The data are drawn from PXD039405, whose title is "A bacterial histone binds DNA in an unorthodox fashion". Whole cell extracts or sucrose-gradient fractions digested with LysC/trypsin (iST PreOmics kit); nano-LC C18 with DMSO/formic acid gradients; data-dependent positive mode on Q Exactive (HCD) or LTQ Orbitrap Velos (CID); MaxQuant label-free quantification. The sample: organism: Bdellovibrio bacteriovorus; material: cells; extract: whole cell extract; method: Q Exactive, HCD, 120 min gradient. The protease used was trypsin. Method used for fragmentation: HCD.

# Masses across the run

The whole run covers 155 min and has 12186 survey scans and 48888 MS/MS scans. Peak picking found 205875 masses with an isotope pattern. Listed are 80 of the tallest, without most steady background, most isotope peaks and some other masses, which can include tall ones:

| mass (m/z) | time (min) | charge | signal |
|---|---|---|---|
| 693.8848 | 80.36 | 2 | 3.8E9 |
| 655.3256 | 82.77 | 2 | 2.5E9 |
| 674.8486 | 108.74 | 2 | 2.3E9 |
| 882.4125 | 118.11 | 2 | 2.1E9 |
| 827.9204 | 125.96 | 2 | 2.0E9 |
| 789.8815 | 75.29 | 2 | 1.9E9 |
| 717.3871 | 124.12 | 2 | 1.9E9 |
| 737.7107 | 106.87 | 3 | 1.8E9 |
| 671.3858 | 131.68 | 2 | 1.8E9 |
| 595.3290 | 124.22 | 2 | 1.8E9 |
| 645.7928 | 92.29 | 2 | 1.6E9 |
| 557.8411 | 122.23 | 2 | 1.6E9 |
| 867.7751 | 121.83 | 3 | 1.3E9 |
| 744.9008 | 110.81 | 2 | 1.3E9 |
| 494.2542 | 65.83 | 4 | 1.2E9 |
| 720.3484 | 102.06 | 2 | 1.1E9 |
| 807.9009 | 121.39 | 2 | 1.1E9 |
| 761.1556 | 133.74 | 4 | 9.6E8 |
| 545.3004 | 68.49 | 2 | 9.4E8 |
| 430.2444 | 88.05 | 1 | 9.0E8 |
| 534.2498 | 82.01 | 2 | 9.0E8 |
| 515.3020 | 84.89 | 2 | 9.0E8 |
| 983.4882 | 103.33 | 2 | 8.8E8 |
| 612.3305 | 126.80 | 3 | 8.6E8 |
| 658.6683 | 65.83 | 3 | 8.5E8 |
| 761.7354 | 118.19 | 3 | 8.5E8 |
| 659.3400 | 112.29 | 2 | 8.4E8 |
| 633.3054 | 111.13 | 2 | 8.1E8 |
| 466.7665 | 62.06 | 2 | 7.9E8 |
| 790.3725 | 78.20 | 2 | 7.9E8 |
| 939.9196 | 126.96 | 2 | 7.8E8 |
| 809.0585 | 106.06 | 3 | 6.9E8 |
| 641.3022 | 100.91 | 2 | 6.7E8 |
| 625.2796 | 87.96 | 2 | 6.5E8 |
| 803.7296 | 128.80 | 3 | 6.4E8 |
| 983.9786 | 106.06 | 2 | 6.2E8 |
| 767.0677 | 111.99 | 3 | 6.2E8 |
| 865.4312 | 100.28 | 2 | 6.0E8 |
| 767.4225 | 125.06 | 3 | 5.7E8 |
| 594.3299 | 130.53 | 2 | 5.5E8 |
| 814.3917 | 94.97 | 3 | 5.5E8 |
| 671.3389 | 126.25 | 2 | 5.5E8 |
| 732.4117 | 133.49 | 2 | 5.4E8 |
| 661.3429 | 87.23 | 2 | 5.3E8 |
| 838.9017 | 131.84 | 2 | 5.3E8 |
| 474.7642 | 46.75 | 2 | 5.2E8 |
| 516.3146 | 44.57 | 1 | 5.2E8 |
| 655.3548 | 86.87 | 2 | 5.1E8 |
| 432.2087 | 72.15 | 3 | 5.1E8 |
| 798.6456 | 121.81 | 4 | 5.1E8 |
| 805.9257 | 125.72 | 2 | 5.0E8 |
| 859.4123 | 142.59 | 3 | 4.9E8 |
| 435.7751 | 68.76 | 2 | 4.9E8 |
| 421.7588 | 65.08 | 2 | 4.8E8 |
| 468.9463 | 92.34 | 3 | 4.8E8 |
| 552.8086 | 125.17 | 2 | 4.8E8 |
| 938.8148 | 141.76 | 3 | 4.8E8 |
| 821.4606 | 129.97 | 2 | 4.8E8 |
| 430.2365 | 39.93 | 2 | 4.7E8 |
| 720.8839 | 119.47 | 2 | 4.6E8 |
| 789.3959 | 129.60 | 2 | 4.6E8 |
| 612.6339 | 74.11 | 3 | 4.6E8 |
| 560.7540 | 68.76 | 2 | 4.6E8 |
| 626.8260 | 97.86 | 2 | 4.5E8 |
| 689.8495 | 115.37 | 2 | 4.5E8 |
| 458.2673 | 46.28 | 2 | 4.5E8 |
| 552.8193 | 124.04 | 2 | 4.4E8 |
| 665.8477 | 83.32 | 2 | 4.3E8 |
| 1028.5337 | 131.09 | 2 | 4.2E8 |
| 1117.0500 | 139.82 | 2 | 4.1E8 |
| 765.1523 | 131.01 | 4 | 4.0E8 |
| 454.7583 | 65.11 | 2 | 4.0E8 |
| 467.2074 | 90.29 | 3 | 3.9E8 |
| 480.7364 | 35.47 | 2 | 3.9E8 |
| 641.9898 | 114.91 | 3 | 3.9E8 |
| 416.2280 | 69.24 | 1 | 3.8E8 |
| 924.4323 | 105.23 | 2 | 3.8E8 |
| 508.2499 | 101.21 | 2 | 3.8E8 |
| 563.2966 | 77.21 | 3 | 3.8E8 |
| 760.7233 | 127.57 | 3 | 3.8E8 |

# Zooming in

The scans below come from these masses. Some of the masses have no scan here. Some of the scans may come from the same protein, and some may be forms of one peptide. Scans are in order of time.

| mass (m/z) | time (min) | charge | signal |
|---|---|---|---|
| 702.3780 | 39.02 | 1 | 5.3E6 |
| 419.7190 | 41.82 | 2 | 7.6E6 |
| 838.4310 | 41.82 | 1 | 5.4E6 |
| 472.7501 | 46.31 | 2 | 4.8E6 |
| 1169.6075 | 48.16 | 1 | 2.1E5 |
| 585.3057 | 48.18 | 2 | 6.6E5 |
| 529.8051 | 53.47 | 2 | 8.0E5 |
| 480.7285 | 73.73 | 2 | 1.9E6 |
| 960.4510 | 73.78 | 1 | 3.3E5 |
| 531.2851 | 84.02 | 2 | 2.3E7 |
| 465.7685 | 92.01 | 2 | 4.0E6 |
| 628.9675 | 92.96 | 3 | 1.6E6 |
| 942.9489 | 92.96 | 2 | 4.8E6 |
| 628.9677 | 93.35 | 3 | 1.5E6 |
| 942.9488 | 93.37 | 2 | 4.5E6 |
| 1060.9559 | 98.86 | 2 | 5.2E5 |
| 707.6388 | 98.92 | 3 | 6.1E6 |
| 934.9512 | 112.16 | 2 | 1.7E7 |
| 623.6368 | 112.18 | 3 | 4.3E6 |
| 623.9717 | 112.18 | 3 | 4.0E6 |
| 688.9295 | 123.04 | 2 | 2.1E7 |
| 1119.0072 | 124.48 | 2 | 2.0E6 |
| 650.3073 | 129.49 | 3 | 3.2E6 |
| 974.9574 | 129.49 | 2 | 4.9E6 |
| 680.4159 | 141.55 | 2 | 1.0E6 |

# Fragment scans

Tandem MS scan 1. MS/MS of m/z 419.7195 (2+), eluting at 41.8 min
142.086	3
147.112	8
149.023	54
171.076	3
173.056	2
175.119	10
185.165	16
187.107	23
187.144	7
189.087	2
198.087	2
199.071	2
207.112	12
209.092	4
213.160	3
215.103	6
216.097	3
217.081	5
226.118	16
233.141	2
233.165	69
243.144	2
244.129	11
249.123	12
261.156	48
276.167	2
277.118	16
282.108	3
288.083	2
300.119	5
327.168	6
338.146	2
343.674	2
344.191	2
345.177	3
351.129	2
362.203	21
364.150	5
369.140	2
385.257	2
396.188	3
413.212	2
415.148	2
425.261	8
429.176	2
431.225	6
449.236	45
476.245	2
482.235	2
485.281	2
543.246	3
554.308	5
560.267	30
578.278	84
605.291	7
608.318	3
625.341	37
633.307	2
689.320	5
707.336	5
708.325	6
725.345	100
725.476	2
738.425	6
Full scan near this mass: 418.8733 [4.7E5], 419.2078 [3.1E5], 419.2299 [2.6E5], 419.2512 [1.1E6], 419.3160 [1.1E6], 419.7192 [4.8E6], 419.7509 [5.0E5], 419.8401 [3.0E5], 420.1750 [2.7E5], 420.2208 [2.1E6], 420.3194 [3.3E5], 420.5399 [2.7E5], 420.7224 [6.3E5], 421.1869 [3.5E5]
Candidate: IFESTNK
Confidence: 99%
Fragment assignments: y1 (147.112); y3 (362.203); y4 (449.236); y6 (725.345); b2 (261.156); b5 (578.278); y2-17 (244.129); y3-18 (344.191); y3-17 (345.177); y4-18 (431.225); y6-18 (707.336); y6-17 (708.325); b2-18 (243.144); b5-18 (560.267); a2 (233.165); internal ST-18 (171.076); internal ST (189.087); internal TN-18 (198.087); internal ES-18 (199.071); internal TN (216.097); internal ES (217.081); internal FE-28 (249.123); internal FE (277.118); internal FES (364.150)

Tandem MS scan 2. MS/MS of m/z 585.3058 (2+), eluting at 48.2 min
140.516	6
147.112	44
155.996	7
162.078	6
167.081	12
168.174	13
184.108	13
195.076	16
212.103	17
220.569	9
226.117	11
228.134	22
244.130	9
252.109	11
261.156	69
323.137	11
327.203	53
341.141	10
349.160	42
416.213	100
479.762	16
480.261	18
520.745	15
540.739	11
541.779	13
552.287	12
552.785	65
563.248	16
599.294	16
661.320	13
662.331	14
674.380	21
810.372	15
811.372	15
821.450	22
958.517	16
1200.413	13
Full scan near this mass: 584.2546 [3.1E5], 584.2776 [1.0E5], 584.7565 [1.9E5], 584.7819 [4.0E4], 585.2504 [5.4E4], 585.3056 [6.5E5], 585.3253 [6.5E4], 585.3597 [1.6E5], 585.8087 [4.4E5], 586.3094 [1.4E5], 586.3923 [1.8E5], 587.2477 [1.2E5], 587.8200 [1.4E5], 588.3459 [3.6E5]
Candidate: PNHFTVNVNK
Confidence: 99%
Fragment assignments: y1 (147.112); y2 (261.156); y6 (674.380); y7 (821.450); y8 (958.517); y8^2+ (479.762); b2 (212.103); b3 (349.160); y2-17 (244.130); b2-17 (195.076); a2 (184.108); y8^2+ M+1 (480.261)

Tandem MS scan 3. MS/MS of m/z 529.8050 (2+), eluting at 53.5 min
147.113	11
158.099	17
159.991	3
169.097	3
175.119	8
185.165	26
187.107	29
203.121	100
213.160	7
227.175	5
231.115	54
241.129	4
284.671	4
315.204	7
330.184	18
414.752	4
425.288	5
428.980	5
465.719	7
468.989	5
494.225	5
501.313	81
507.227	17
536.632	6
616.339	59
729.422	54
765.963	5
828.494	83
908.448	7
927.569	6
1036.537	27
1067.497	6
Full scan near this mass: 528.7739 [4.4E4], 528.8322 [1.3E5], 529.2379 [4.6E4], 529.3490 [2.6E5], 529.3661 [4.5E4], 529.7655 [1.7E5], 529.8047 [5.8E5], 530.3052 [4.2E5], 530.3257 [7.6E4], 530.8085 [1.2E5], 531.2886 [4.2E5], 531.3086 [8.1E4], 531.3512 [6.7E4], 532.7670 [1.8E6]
Candidate: MVVIDTRPK
Confidence: 99%
Fragment assignments: y1 (147.113); y4 (501.313); y5 (616.339); y6 (729.422); y7 (828.494); y7^2+ (414.752); y8 (927.569); b2 (231.115); b3 (330.184); a2 (203.121); internal VI-28 (185.165); internal VI (213.160)

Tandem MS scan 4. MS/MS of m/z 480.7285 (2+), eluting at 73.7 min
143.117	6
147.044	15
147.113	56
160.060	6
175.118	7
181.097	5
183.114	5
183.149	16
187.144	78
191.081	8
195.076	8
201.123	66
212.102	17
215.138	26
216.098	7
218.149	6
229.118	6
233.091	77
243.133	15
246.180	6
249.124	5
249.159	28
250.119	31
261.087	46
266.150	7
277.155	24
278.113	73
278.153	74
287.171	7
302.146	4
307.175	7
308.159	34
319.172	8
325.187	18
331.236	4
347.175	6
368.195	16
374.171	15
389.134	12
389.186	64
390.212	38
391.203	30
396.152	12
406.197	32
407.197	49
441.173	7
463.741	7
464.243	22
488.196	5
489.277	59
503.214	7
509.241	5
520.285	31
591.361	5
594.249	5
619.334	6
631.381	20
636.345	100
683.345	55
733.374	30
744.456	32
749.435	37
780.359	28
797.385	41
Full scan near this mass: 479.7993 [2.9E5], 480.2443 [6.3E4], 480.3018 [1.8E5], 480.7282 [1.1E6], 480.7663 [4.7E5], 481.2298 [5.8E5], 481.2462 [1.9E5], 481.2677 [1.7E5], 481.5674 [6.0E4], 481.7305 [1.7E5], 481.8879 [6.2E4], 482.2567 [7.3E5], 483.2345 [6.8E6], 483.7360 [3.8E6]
Candidate: YNYIEMK
Confidence: 99%
Fragment assignments: y1 (147.113); y2 (278.153); y3 (407.197); y4 (520.285); y5 (683.345); y6 (797.385); b2 (278.113); b3 (441.173); y3-18 (389.186); y6-17 (780.359); b2-17 (261.087); a2 (250.119); internal IEM (374.171); internal YIE (406.197)
Probable co-eluting peptide: NPLFVASGR (2+), giving y1 (175.118); b2 (212.102); y3 (319.172); b3 (325.187); y4 (390.212); y5 (489.277); y6 (636.345); y7 (749.435)

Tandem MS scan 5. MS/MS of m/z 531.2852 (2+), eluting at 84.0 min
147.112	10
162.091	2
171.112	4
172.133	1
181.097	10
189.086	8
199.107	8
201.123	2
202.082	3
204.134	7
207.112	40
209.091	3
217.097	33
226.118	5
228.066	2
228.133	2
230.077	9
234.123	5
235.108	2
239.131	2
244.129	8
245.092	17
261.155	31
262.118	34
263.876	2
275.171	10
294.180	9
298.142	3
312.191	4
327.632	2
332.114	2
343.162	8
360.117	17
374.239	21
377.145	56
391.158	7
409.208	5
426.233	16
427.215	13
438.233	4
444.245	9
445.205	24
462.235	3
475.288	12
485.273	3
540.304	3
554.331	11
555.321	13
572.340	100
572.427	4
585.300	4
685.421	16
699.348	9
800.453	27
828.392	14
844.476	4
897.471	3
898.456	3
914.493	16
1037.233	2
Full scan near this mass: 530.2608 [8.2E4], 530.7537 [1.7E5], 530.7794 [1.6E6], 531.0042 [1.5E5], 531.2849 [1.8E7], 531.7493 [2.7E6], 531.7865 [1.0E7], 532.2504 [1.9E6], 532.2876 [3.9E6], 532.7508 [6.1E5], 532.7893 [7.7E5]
Candidate: FNDLPTLNK
Confidence: 99%
Fragment assignments: y1 (147.112); y2 (261.155); y3 (374.239); y4 (475.288); y5 (572.340); y6 (685.421); y7 (800.453); y8 (914.493); b2 (262.118); b3 (377.145); y2-17 (244.129); y5-18 (554.331); y8-17 (897.471); b2-17 (245.092); b3-17 (360.117); a2 (234.123); internal PT-28 (171.112); internal PT-18 (181.097); internal PT (199.107); internal ND-28 (202.082); internal LN (228.133); internal ND (230.077); internal LPT-18 (294.180); internal LPT (312.191); internal NDL (343.162); internal PTLN (426.233); internal DLPT (427.215)

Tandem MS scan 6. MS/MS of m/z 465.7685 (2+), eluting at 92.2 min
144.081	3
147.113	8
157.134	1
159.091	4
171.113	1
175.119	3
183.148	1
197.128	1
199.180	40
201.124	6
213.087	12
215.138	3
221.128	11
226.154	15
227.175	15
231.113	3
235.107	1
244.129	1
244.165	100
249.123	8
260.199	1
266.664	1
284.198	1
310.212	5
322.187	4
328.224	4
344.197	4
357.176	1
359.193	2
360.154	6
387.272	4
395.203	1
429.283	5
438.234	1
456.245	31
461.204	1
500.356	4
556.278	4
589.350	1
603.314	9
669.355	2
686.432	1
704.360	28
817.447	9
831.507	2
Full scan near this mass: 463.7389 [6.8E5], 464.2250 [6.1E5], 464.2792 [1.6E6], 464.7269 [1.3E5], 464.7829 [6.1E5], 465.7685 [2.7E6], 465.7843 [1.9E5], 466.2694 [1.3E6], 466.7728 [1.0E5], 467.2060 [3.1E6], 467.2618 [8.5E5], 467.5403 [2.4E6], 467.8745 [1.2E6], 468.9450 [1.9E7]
Candidate: ILTFPDPK
Confidence: 99%
Fragment assignments: y1 (147.113); y2 (244.165); y3 (359.193); y4 (456.245); y5 (603.314); y6 (704.360); y7 (817.447); b2 (227.175); b3 (328.224); y2-18 (226.154); y4-18 (438.234); b3-18 (310.212); b6-18 (669.355); a2 (199.180); internal LT-18 (197.128); internal PD (213.087); internal LT (215.138); internal TF-28 (221.128); internal TF-18 (231.113); internal TF (249.123); internal FPD (360.154); internal TFPD (461.204)

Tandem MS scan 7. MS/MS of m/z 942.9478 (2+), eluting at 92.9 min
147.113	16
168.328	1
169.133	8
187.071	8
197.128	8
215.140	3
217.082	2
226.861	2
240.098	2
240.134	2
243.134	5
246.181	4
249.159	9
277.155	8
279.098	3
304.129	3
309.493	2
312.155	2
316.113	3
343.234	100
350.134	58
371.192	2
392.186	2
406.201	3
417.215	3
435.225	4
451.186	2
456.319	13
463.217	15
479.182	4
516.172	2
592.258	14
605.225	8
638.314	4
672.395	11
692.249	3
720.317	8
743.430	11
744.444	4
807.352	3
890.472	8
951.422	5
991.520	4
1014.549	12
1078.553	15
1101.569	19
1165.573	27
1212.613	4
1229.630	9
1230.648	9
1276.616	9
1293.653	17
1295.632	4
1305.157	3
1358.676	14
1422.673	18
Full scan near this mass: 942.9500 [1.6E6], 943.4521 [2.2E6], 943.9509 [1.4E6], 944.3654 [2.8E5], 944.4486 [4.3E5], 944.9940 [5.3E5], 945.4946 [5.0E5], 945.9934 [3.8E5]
Candidate: ADYLEQSSTM[+15.9949]ASEIPVK
Confidence: 99%
Fragment assignments: y1 (147.113); y2 (246.181); y3 (343.234); y4 (456.319); y6 (672.395); y7 (743.430); y8 (890.472); y9 (991.520); y10 (1078.553); y11 (1165.573); y12 (1293.653); y13 (1422.673); b2 (187.071); b3 (350.134); b4 (463.217); b5 (592.258); b6 (720.317); b7 (807.352); y10-64 (1014.549); y12-64 (1229.630); y12-17 (1276.616); y12-18^2+ (638.314); y13-64 (1358.676); a4 (435.225); internal PV-28 (169.133); internal PV (197.128); internal LE-28 (215.140); internal SE (217.082); internal LE (243.134); internal YL-28 (249.159); internal YL (277.155); internal DY (279.098); internal LEQ (371.192)

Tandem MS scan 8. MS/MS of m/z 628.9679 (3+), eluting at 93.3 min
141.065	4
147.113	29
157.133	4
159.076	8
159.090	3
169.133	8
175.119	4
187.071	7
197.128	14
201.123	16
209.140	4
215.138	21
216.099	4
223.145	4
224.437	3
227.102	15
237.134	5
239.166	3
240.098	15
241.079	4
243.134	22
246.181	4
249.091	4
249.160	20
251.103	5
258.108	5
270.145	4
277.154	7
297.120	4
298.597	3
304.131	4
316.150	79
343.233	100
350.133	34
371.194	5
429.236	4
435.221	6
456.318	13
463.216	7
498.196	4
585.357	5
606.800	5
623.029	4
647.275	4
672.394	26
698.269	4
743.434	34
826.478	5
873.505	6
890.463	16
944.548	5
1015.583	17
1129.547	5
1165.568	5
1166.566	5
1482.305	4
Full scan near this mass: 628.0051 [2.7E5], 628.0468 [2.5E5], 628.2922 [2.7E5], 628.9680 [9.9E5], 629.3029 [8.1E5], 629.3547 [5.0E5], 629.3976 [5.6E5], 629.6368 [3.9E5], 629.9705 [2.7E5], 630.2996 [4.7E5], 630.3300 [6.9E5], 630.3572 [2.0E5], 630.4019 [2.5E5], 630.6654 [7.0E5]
Same neutral mass as scan 7, at another charge and at about the same time. The peaks in common include scan 7's y1, y2, y3, y4, y6, y7, y8 and y11.
Candidate: ADYLEQSSTM[+15.9949]ASEIPVK
Confidence: 99%
Fragment assignments: y1 (147.113); y2 (246.181); y3 (343.233); y4 (456.318); y5 (585.357); y6 (672.394); y7 (743.434); y8 (890.463); y11 (1165.568); b2 (187.071); b3 (350.133); b4 (463.216); a2 (159.076); a4 (435.221); internal PV-28 (169.133); internal PV (197.128); internal LE-28 (215.138); internal QS (216.099); internal EQ-18 (240.098); internal LE (243.134); internal TM[+15.9949] (249.091); internal YL-28 (249.160); internal EQ (258.108); internal YL (277.154); internal LEQ (371.194); y11 M+1 (1166.566)

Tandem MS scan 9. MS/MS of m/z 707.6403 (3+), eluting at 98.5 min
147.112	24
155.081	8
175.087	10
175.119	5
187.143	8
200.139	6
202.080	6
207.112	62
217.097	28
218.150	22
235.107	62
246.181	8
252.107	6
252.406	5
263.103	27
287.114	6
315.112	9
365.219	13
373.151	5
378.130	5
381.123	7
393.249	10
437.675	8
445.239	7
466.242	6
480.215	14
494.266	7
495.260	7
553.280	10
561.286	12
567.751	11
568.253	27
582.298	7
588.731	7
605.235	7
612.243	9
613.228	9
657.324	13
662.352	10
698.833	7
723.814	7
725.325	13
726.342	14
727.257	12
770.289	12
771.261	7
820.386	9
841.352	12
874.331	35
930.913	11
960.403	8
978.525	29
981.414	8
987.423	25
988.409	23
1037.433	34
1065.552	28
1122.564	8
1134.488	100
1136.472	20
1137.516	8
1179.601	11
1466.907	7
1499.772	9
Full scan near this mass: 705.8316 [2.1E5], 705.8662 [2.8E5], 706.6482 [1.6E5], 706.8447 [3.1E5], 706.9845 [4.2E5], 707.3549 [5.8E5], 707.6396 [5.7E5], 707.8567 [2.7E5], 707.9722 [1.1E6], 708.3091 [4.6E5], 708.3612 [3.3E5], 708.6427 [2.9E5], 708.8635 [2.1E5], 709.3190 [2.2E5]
Candidate: FDDGSTHNIPGC[+57.0215]YYEFAK
Confidence: 85%
Next best: FDDGSTHNLPGC[+57.0215]YYEFAK (confidence 10%)
Fragment assignments for the first candidate: y1 (147.112); y2 (218.150); y3 (365.219); y4 (494.266); y5 (657.324); y6 (820.386); y8 (1037.433); y9 (1134.488); y9^2+ (567.751); b2 (263.103); b3 (378.130); b8 (874.331); b8^2+ (437.675); b9 (987.423); y2-18 (200.139); a2 (235.107); internal PG (155.081); internal HN (252.107); internal PGC[+57.0215] (315.112); internal GC[+57.0215]Y (381.123); internal THNI (466.242)

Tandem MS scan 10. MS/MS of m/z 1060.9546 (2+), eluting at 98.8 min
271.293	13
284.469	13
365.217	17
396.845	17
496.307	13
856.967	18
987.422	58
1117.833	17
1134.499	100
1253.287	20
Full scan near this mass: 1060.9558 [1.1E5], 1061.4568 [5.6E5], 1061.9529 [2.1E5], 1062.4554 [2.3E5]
The same neutral mass as scan 9, in a different charge state and at about the same time. The peaks in common include scan 9's b9, y3 and y9.
Candidate: FDDGSTHNIPGC[+57.0215]YYEFAK
Confidence: 50%
Next best: FDDGSTHNLPGC[+57.0215]YYEFAK (confidence 5%)
Fragment assignments for the first candidate: y3 (365.217); y9 (1134.499); b9 (987.422)

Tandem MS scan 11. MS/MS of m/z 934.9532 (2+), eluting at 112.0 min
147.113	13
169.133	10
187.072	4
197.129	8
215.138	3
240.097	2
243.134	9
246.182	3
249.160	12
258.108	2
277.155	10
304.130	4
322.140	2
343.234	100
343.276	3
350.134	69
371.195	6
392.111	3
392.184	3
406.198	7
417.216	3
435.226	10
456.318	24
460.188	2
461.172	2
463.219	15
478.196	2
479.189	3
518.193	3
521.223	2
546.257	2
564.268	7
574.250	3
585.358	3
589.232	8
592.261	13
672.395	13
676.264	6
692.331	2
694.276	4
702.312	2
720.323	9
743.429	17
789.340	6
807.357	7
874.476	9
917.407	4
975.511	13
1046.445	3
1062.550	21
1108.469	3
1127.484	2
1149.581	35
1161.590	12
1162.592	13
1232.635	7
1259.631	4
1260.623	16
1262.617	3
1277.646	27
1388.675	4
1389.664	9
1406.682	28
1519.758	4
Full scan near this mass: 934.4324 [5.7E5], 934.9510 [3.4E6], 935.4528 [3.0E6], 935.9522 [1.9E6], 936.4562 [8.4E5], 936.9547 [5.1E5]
Relative to scan 7, the neutral mass is about 15.99 Da lighter. Shared peaks include scan 7's b6, b7, y1, y2, y3, y4, y6 and y7. Shifted by that mass: that scan's y8 to 874.476, y9 to 975.511, y10 to 1062.550, y11 to 1149.581, y12 to 1277.646.
Candidate: ADYLEQSSTMASEIPVK
Confidence: 99%
Fragment assignments: y1 (147.113); y2 (246.182); y3 (343.234); y4 (456.318); y5 (585.358); y6 (672.395); y7 (743.429); y8 (874.476); y9 (975.511); y10 (1062.550); y11 (1149.581); y12 (1277.646); y13 (1406.682); y14 (1519.758); b2 (187.072); b3 (350.134); b4 (463.219); b5 (592.261); b6 (720.323); b7 (807.357); y12-18 (1259.631); y12-17 (1260.623); y13-18 (1388.675); y13-17 (1389.664); b5-18 (574.250); b6-18 (702.312); b7-18 (789.340); b10-18 (1108.469); a3 (322.140); a4 (435.226); a5 (564.268); internal PV-28 (169.133); internal PV (197.129); internal LE-28 (215.138); internal EQ-18 (240.097); internal LE (243.134); internal YL-28 (249.160); internal EQ (258.108); internal YL (277.155); internal TMA (304.130); internal LEQ (371.195); internal DYL (392.184); internal YLE (406.198); internal DYLE (521.223)

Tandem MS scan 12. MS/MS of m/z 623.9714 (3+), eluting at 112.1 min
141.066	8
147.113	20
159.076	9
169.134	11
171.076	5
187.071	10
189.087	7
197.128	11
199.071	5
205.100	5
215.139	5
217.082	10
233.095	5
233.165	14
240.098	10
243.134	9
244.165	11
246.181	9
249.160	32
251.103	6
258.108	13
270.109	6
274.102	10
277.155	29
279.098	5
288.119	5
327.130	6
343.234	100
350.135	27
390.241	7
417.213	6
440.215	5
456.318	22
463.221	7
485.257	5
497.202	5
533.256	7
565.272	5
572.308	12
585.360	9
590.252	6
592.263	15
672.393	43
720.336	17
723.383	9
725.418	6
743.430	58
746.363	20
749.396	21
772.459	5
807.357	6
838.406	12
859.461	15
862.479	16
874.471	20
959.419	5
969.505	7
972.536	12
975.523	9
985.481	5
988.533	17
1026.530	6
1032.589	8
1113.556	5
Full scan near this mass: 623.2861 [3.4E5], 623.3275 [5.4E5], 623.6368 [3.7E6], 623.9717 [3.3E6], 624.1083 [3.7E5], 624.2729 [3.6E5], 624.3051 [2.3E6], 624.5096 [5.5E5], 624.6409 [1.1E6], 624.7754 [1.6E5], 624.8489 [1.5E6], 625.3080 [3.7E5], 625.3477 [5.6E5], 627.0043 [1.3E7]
Candidate: ADYLEQSSTMASEIPVK as its M+1 isotope
Confidence: 99%
Fragment assignments: y1 (147.113); y2 (246.181); y3 (343.234); y4 (456.318); y5 (585.360); y6 (672.393); y7 (743.430); y8 (874.471); y9 (975.523); b2 (187.071); b3 (350.135); b4 (463.221); b5 (592.263); b7 (807.357); y7-18 (725.418); a2 (159.076); internal PV-28 (169.134); internal ST-18 (171.076); internal ST (189.087); internal PV (197.128); internal SE-18 (199.071); internal TM-28 (205.100); internal LE-28 (215.139); internal SE (217.082); internal TM (233.095); internal EQ-18 (240.098); internal LE (243.134); internal YL-28 (249.160); internal DY-28 (251.103); internal EQ (258.108); internal ASE-18 (270.109); internal YL (277.155); internal DY (279.098); internal ASE (288.119)

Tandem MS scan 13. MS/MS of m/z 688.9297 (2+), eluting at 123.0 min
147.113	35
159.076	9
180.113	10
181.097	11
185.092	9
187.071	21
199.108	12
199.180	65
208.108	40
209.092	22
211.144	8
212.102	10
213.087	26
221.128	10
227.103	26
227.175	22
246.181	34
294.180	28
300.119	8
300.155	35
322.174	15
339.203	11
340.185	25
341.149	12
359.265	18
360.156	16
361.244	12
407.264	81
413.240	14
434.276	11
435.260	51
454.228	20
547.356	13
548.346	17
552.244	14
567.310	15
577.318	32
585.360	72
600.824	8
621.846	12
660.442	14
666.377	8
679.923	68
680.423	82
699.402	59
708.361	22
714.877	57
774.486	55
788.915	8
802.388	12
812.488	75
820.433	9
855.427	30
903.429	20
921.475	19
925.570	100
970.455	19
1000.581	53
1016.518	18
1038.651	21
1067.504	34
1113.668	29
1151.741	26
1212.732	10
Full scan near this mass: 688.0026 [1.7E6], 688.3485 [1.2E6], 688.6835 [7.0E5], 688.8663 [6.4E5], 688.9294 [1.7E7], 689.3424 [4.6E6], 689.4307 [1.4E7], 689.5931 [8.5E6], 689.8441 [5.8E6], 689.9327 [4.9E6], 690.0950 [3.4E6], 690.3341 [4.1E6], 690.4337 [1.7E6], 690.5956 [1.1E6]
Candidate: QPLILINPEIVK
Confidence: 99%
Fragment assignments: y1 (147.113); y2 (246.181); y3 (359.265); y5 (585.360); y6 (699.402); y7 (812.488); y8 (925.570); y9 (1038.651); y10 (1151.741); b3 (339.203); b2-18 (208.108); b2-17 (209.092); b3-17 (322.174); b4-18 (434.276); b4-17 (435.260); b5-18 (547.356); b5-17 (548.346); b6-18 (660.442); b7-18 (774.486); b9-18 (1000.581); b10-18 (1113.668); b11-18 (1212.732); precursor-18^2+ (679.923); internal PE-28 (199.108); internal LI-28 (199.180); internal PL (211.144); internal NP (212.102); internal PE (227.103); internal LI (227.175); internal PEI (340.185); internal INPE (454.228); precursor-18^2+ M+1 (680.423)

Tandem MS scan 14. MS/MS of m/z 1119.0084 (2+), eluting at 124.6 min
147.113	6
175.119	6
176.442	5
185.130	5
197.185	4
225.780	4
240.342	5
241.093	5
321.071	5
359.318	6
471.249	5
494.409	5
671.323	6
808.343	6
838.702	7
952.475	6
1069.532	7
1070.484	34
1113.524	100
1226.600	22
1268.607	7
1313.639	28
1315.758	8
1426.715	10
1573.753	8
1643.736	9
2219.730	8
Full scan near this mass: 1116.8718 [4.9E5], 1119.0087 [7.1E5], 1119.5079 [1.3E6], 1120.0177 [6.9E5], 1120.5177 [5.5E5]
Candidate: TTFDEGC[+57.0215]LSIPGYYETVER
Confidence: 90%
Fragment assignments: y1 (175.119); y9 (1113.524); y10 (1226.600); y11 (1313.639); y12 (1426.715)

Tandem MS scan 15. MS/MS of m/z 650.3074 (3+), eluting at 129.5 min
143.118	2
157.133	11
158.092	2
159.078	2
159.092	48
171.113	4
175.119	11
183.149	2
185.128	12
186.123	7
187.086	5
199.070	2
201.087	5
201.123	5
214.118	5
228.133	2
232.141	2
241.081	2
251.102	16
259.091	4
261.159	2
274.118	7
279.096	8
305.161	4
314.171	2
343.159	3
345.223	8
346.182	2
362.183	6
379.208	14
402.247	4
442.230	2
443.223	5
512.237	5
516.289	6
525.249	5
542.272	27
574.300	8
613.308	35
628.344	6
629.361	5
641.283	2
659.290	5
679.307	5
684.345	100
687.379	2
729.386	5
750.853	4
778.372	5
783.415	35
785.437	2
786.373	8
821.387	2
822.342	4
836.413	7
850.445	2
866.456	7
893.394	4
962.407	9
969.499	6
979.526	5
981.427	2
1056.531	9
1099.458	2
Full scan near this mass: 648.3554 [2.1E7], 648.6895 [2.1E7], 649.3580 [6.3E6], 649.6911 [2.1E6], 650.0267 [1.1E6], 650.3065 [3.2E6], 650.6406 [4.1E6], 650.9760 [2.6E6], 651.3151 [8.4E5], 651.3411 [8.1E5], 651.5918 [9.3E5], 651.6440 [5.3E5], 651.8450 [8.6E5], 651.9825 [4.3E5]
Candidate: LAEESEYASWVAAYGFR
Confidence: 99%
Fragment assignments: y1 (175.119); y3 (379.208); y4 (542.272); y5 (613.308); y6 (684.345); y7 (783.415); y8 (969.499); y9 (1056.531); b2 (185.128); b3 (314.171); b6 (659.290); b8 (893.394); y1-17 (158.092); y2-17 (305.161); y3-17 (362.183); y4-17 (525.249); b5-18 (512.237); b6-18 (641.283); b9-18 (962.407); a2 (157.133); internal VA-28 (143.118); internal AS (159.078); internal VA (171.113); internal AE (201.087); internal EE-18 (241.081); internal EE (259.091); internal SW (274.118); Imm-W (159.092)

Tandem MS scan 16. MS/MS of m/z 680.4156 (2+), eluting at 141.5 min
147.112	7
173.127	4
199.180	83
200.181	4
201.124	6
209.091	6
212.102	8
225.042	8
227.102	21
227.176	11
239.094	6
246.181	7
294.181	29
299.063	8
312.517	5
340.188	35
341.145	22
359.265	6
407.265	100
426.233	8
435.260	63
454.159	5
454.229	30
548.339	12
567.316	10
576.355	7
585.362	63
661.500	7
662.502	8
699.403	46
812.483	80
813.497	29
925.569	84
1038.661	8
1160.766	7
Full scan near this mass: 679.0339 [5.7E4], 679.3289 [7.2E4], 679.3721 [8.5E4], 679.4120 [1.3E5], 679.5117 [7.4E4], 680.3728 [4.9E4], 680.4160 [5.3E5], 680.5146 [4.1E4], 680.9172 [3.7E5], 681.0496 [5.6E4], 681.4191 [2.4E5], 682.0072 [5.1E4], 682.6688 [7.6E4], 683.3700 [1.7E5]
Compared with scan 13, the neutral mass is about 17.03 Da lighter. The peaks in common include scan 13's y1, y2, y3, y5, y6, y7, y8 and y9.
Candidate: [-17.0265]-QPLILINPEIVK
Confidence: 99%
Fragment assignments: y1 (147.112); y2 (246.181); y3 (359.265); y5 (585.362); y6 (699.403); y7 (812.483); y8 (925.569); y9 (1038.661); b2 (209.091); b4 (435.260); b5 (548.339); a3 (294.181); a4 (407.265); internal LI-28 (199.180); internal NP (212.102); internal PE (227.102); internal LI (227.176); internal PEI (340.188); internal NPE (341.145); internal INPE (454.229); internal LI-28 M+1 (200.181)

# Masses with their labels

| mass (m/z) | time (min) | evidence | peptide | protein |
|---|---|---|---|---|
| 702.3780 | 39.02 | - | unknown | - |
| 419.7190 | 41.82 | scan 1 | IFESTNK | 2-oxoadipate dioxygenase/decarboxylase (Q6MKH3) |
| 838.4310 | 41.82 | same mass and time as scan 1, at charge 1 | IFESTNK | 2-oxoadipate dioxygenase/decarboxylase (Q6MKH3) |
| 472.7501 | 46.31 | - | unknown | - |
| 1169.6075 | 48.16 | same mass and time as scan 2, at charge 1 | PNHFTVNVNK | 2-oxoadipate dioxygenase/decarboxylase (Q6MKH3) |
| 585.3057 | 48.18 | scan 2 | PNHFTVNVNK | 2-oxoadipate dioxygenase/decarboxylase (Q6MKH3) |
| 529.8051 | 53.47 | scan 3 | MVVIDTRPK | def |
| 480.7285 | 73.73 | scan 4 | YNYIEMK | def |
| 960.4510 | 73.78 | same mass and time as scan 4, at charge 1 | YNYIEMK | def |
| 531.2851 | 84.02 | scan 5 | FNDLPTLNK | 2-oxoadipate dioxygenase/decarboxylase (Q6MKH3) |
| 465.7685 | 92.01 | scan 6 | ILTFPDPK | def |
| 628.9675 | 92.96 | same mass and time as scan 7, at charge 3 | ADYLEQSSTM[+15.9949]ASEIPVK | 2-oxoadipate dioxygenase/decarboxylase (Q6MKH3) |
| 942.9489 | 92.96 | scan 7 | ADYLEQSSTM[+15.9949]ASEIPVK | 2-oxoadipate dioxygenase/decarboxylase (Q6MKH3) |
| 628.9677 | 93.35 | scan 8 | ADYLEQSSTM[+15.9949]ASEIPVK | 2-oxoadipate dioxygenase/decarboxylase (Q6MKH3) |
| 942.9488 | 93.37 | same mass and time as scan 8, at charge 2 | ADYLEQSSTM[+15.9949]ASEIPVK | 2-oxoadipate dioxygenase/decarboxylase (Q6MKH3) |
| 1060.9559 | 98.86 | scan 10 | FDDGSTHNIPGC[+57.0215]YYEFAK (uncertain) | 2-oxoadipate dioxygenase/decarboxylase (Q6MKH3), if the peptide is right |
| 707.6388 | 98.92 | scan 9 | FDDGSTHNIPGC[+57.0215]YYEFAK | 2-oxoadipate dioxygenase/decarboxylase (Q6MKH3) |
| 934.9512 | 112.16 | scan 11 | ADYLEQSSTMASEIPVK | 2-oxoadipate dioxygenase/decarboxylase (Q6MKH3) |
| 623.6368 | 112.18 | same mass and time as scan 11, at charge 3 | ADYLEQSSTMASEIPVK | 2-oxoadipate dioxygenase/decarboxylase (Q6MKH3) |
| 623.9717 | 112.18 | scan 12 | ADYLEQSSTMASEIPVK as its M+1 isotope | 2-oxoadipate dioxygenase/decarboxylase (Q6MKH3) |
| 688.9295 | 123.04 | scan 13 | QPLILINPEIVK | def |
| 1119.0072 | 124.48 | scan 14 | TTFDEGC[+57.0215]LSIPGYYETVER | def |
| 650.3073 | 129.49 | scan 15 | LAEESEYASWVAAYGFR | 2-oxoadipate dioxygenase/decarboxylase (Q6MKH3) |
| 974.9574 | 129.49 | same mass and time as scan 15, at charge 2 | LAEESEYASWVAAYGFR | 2-oxoadipate dioxygenase/decarboxylase (Q6MKH3) |
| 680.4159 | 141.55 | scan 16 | [-17.0265]-QPLILINPEIVK | def |

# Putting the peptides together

- Scans 1, 2, 5, 7, 8, 9, 11, 12 and 15: 6 peptides of 2-oxoadipate dioxygenase/decarboxylase (Bd2420, Q6MKH3). These scans cover residues 145-171, 175-183, 204-238 and 259-265 of its 267 residues. Scan 10 may belong here too.
- Scans 3, 4, 6, 13, 14 and 16: 5 peptides of Peptide deformylase (def, Q6MJL6). These scans cover residues 5-12, 57-65, 86-97 and 102-127 of its 201 residues.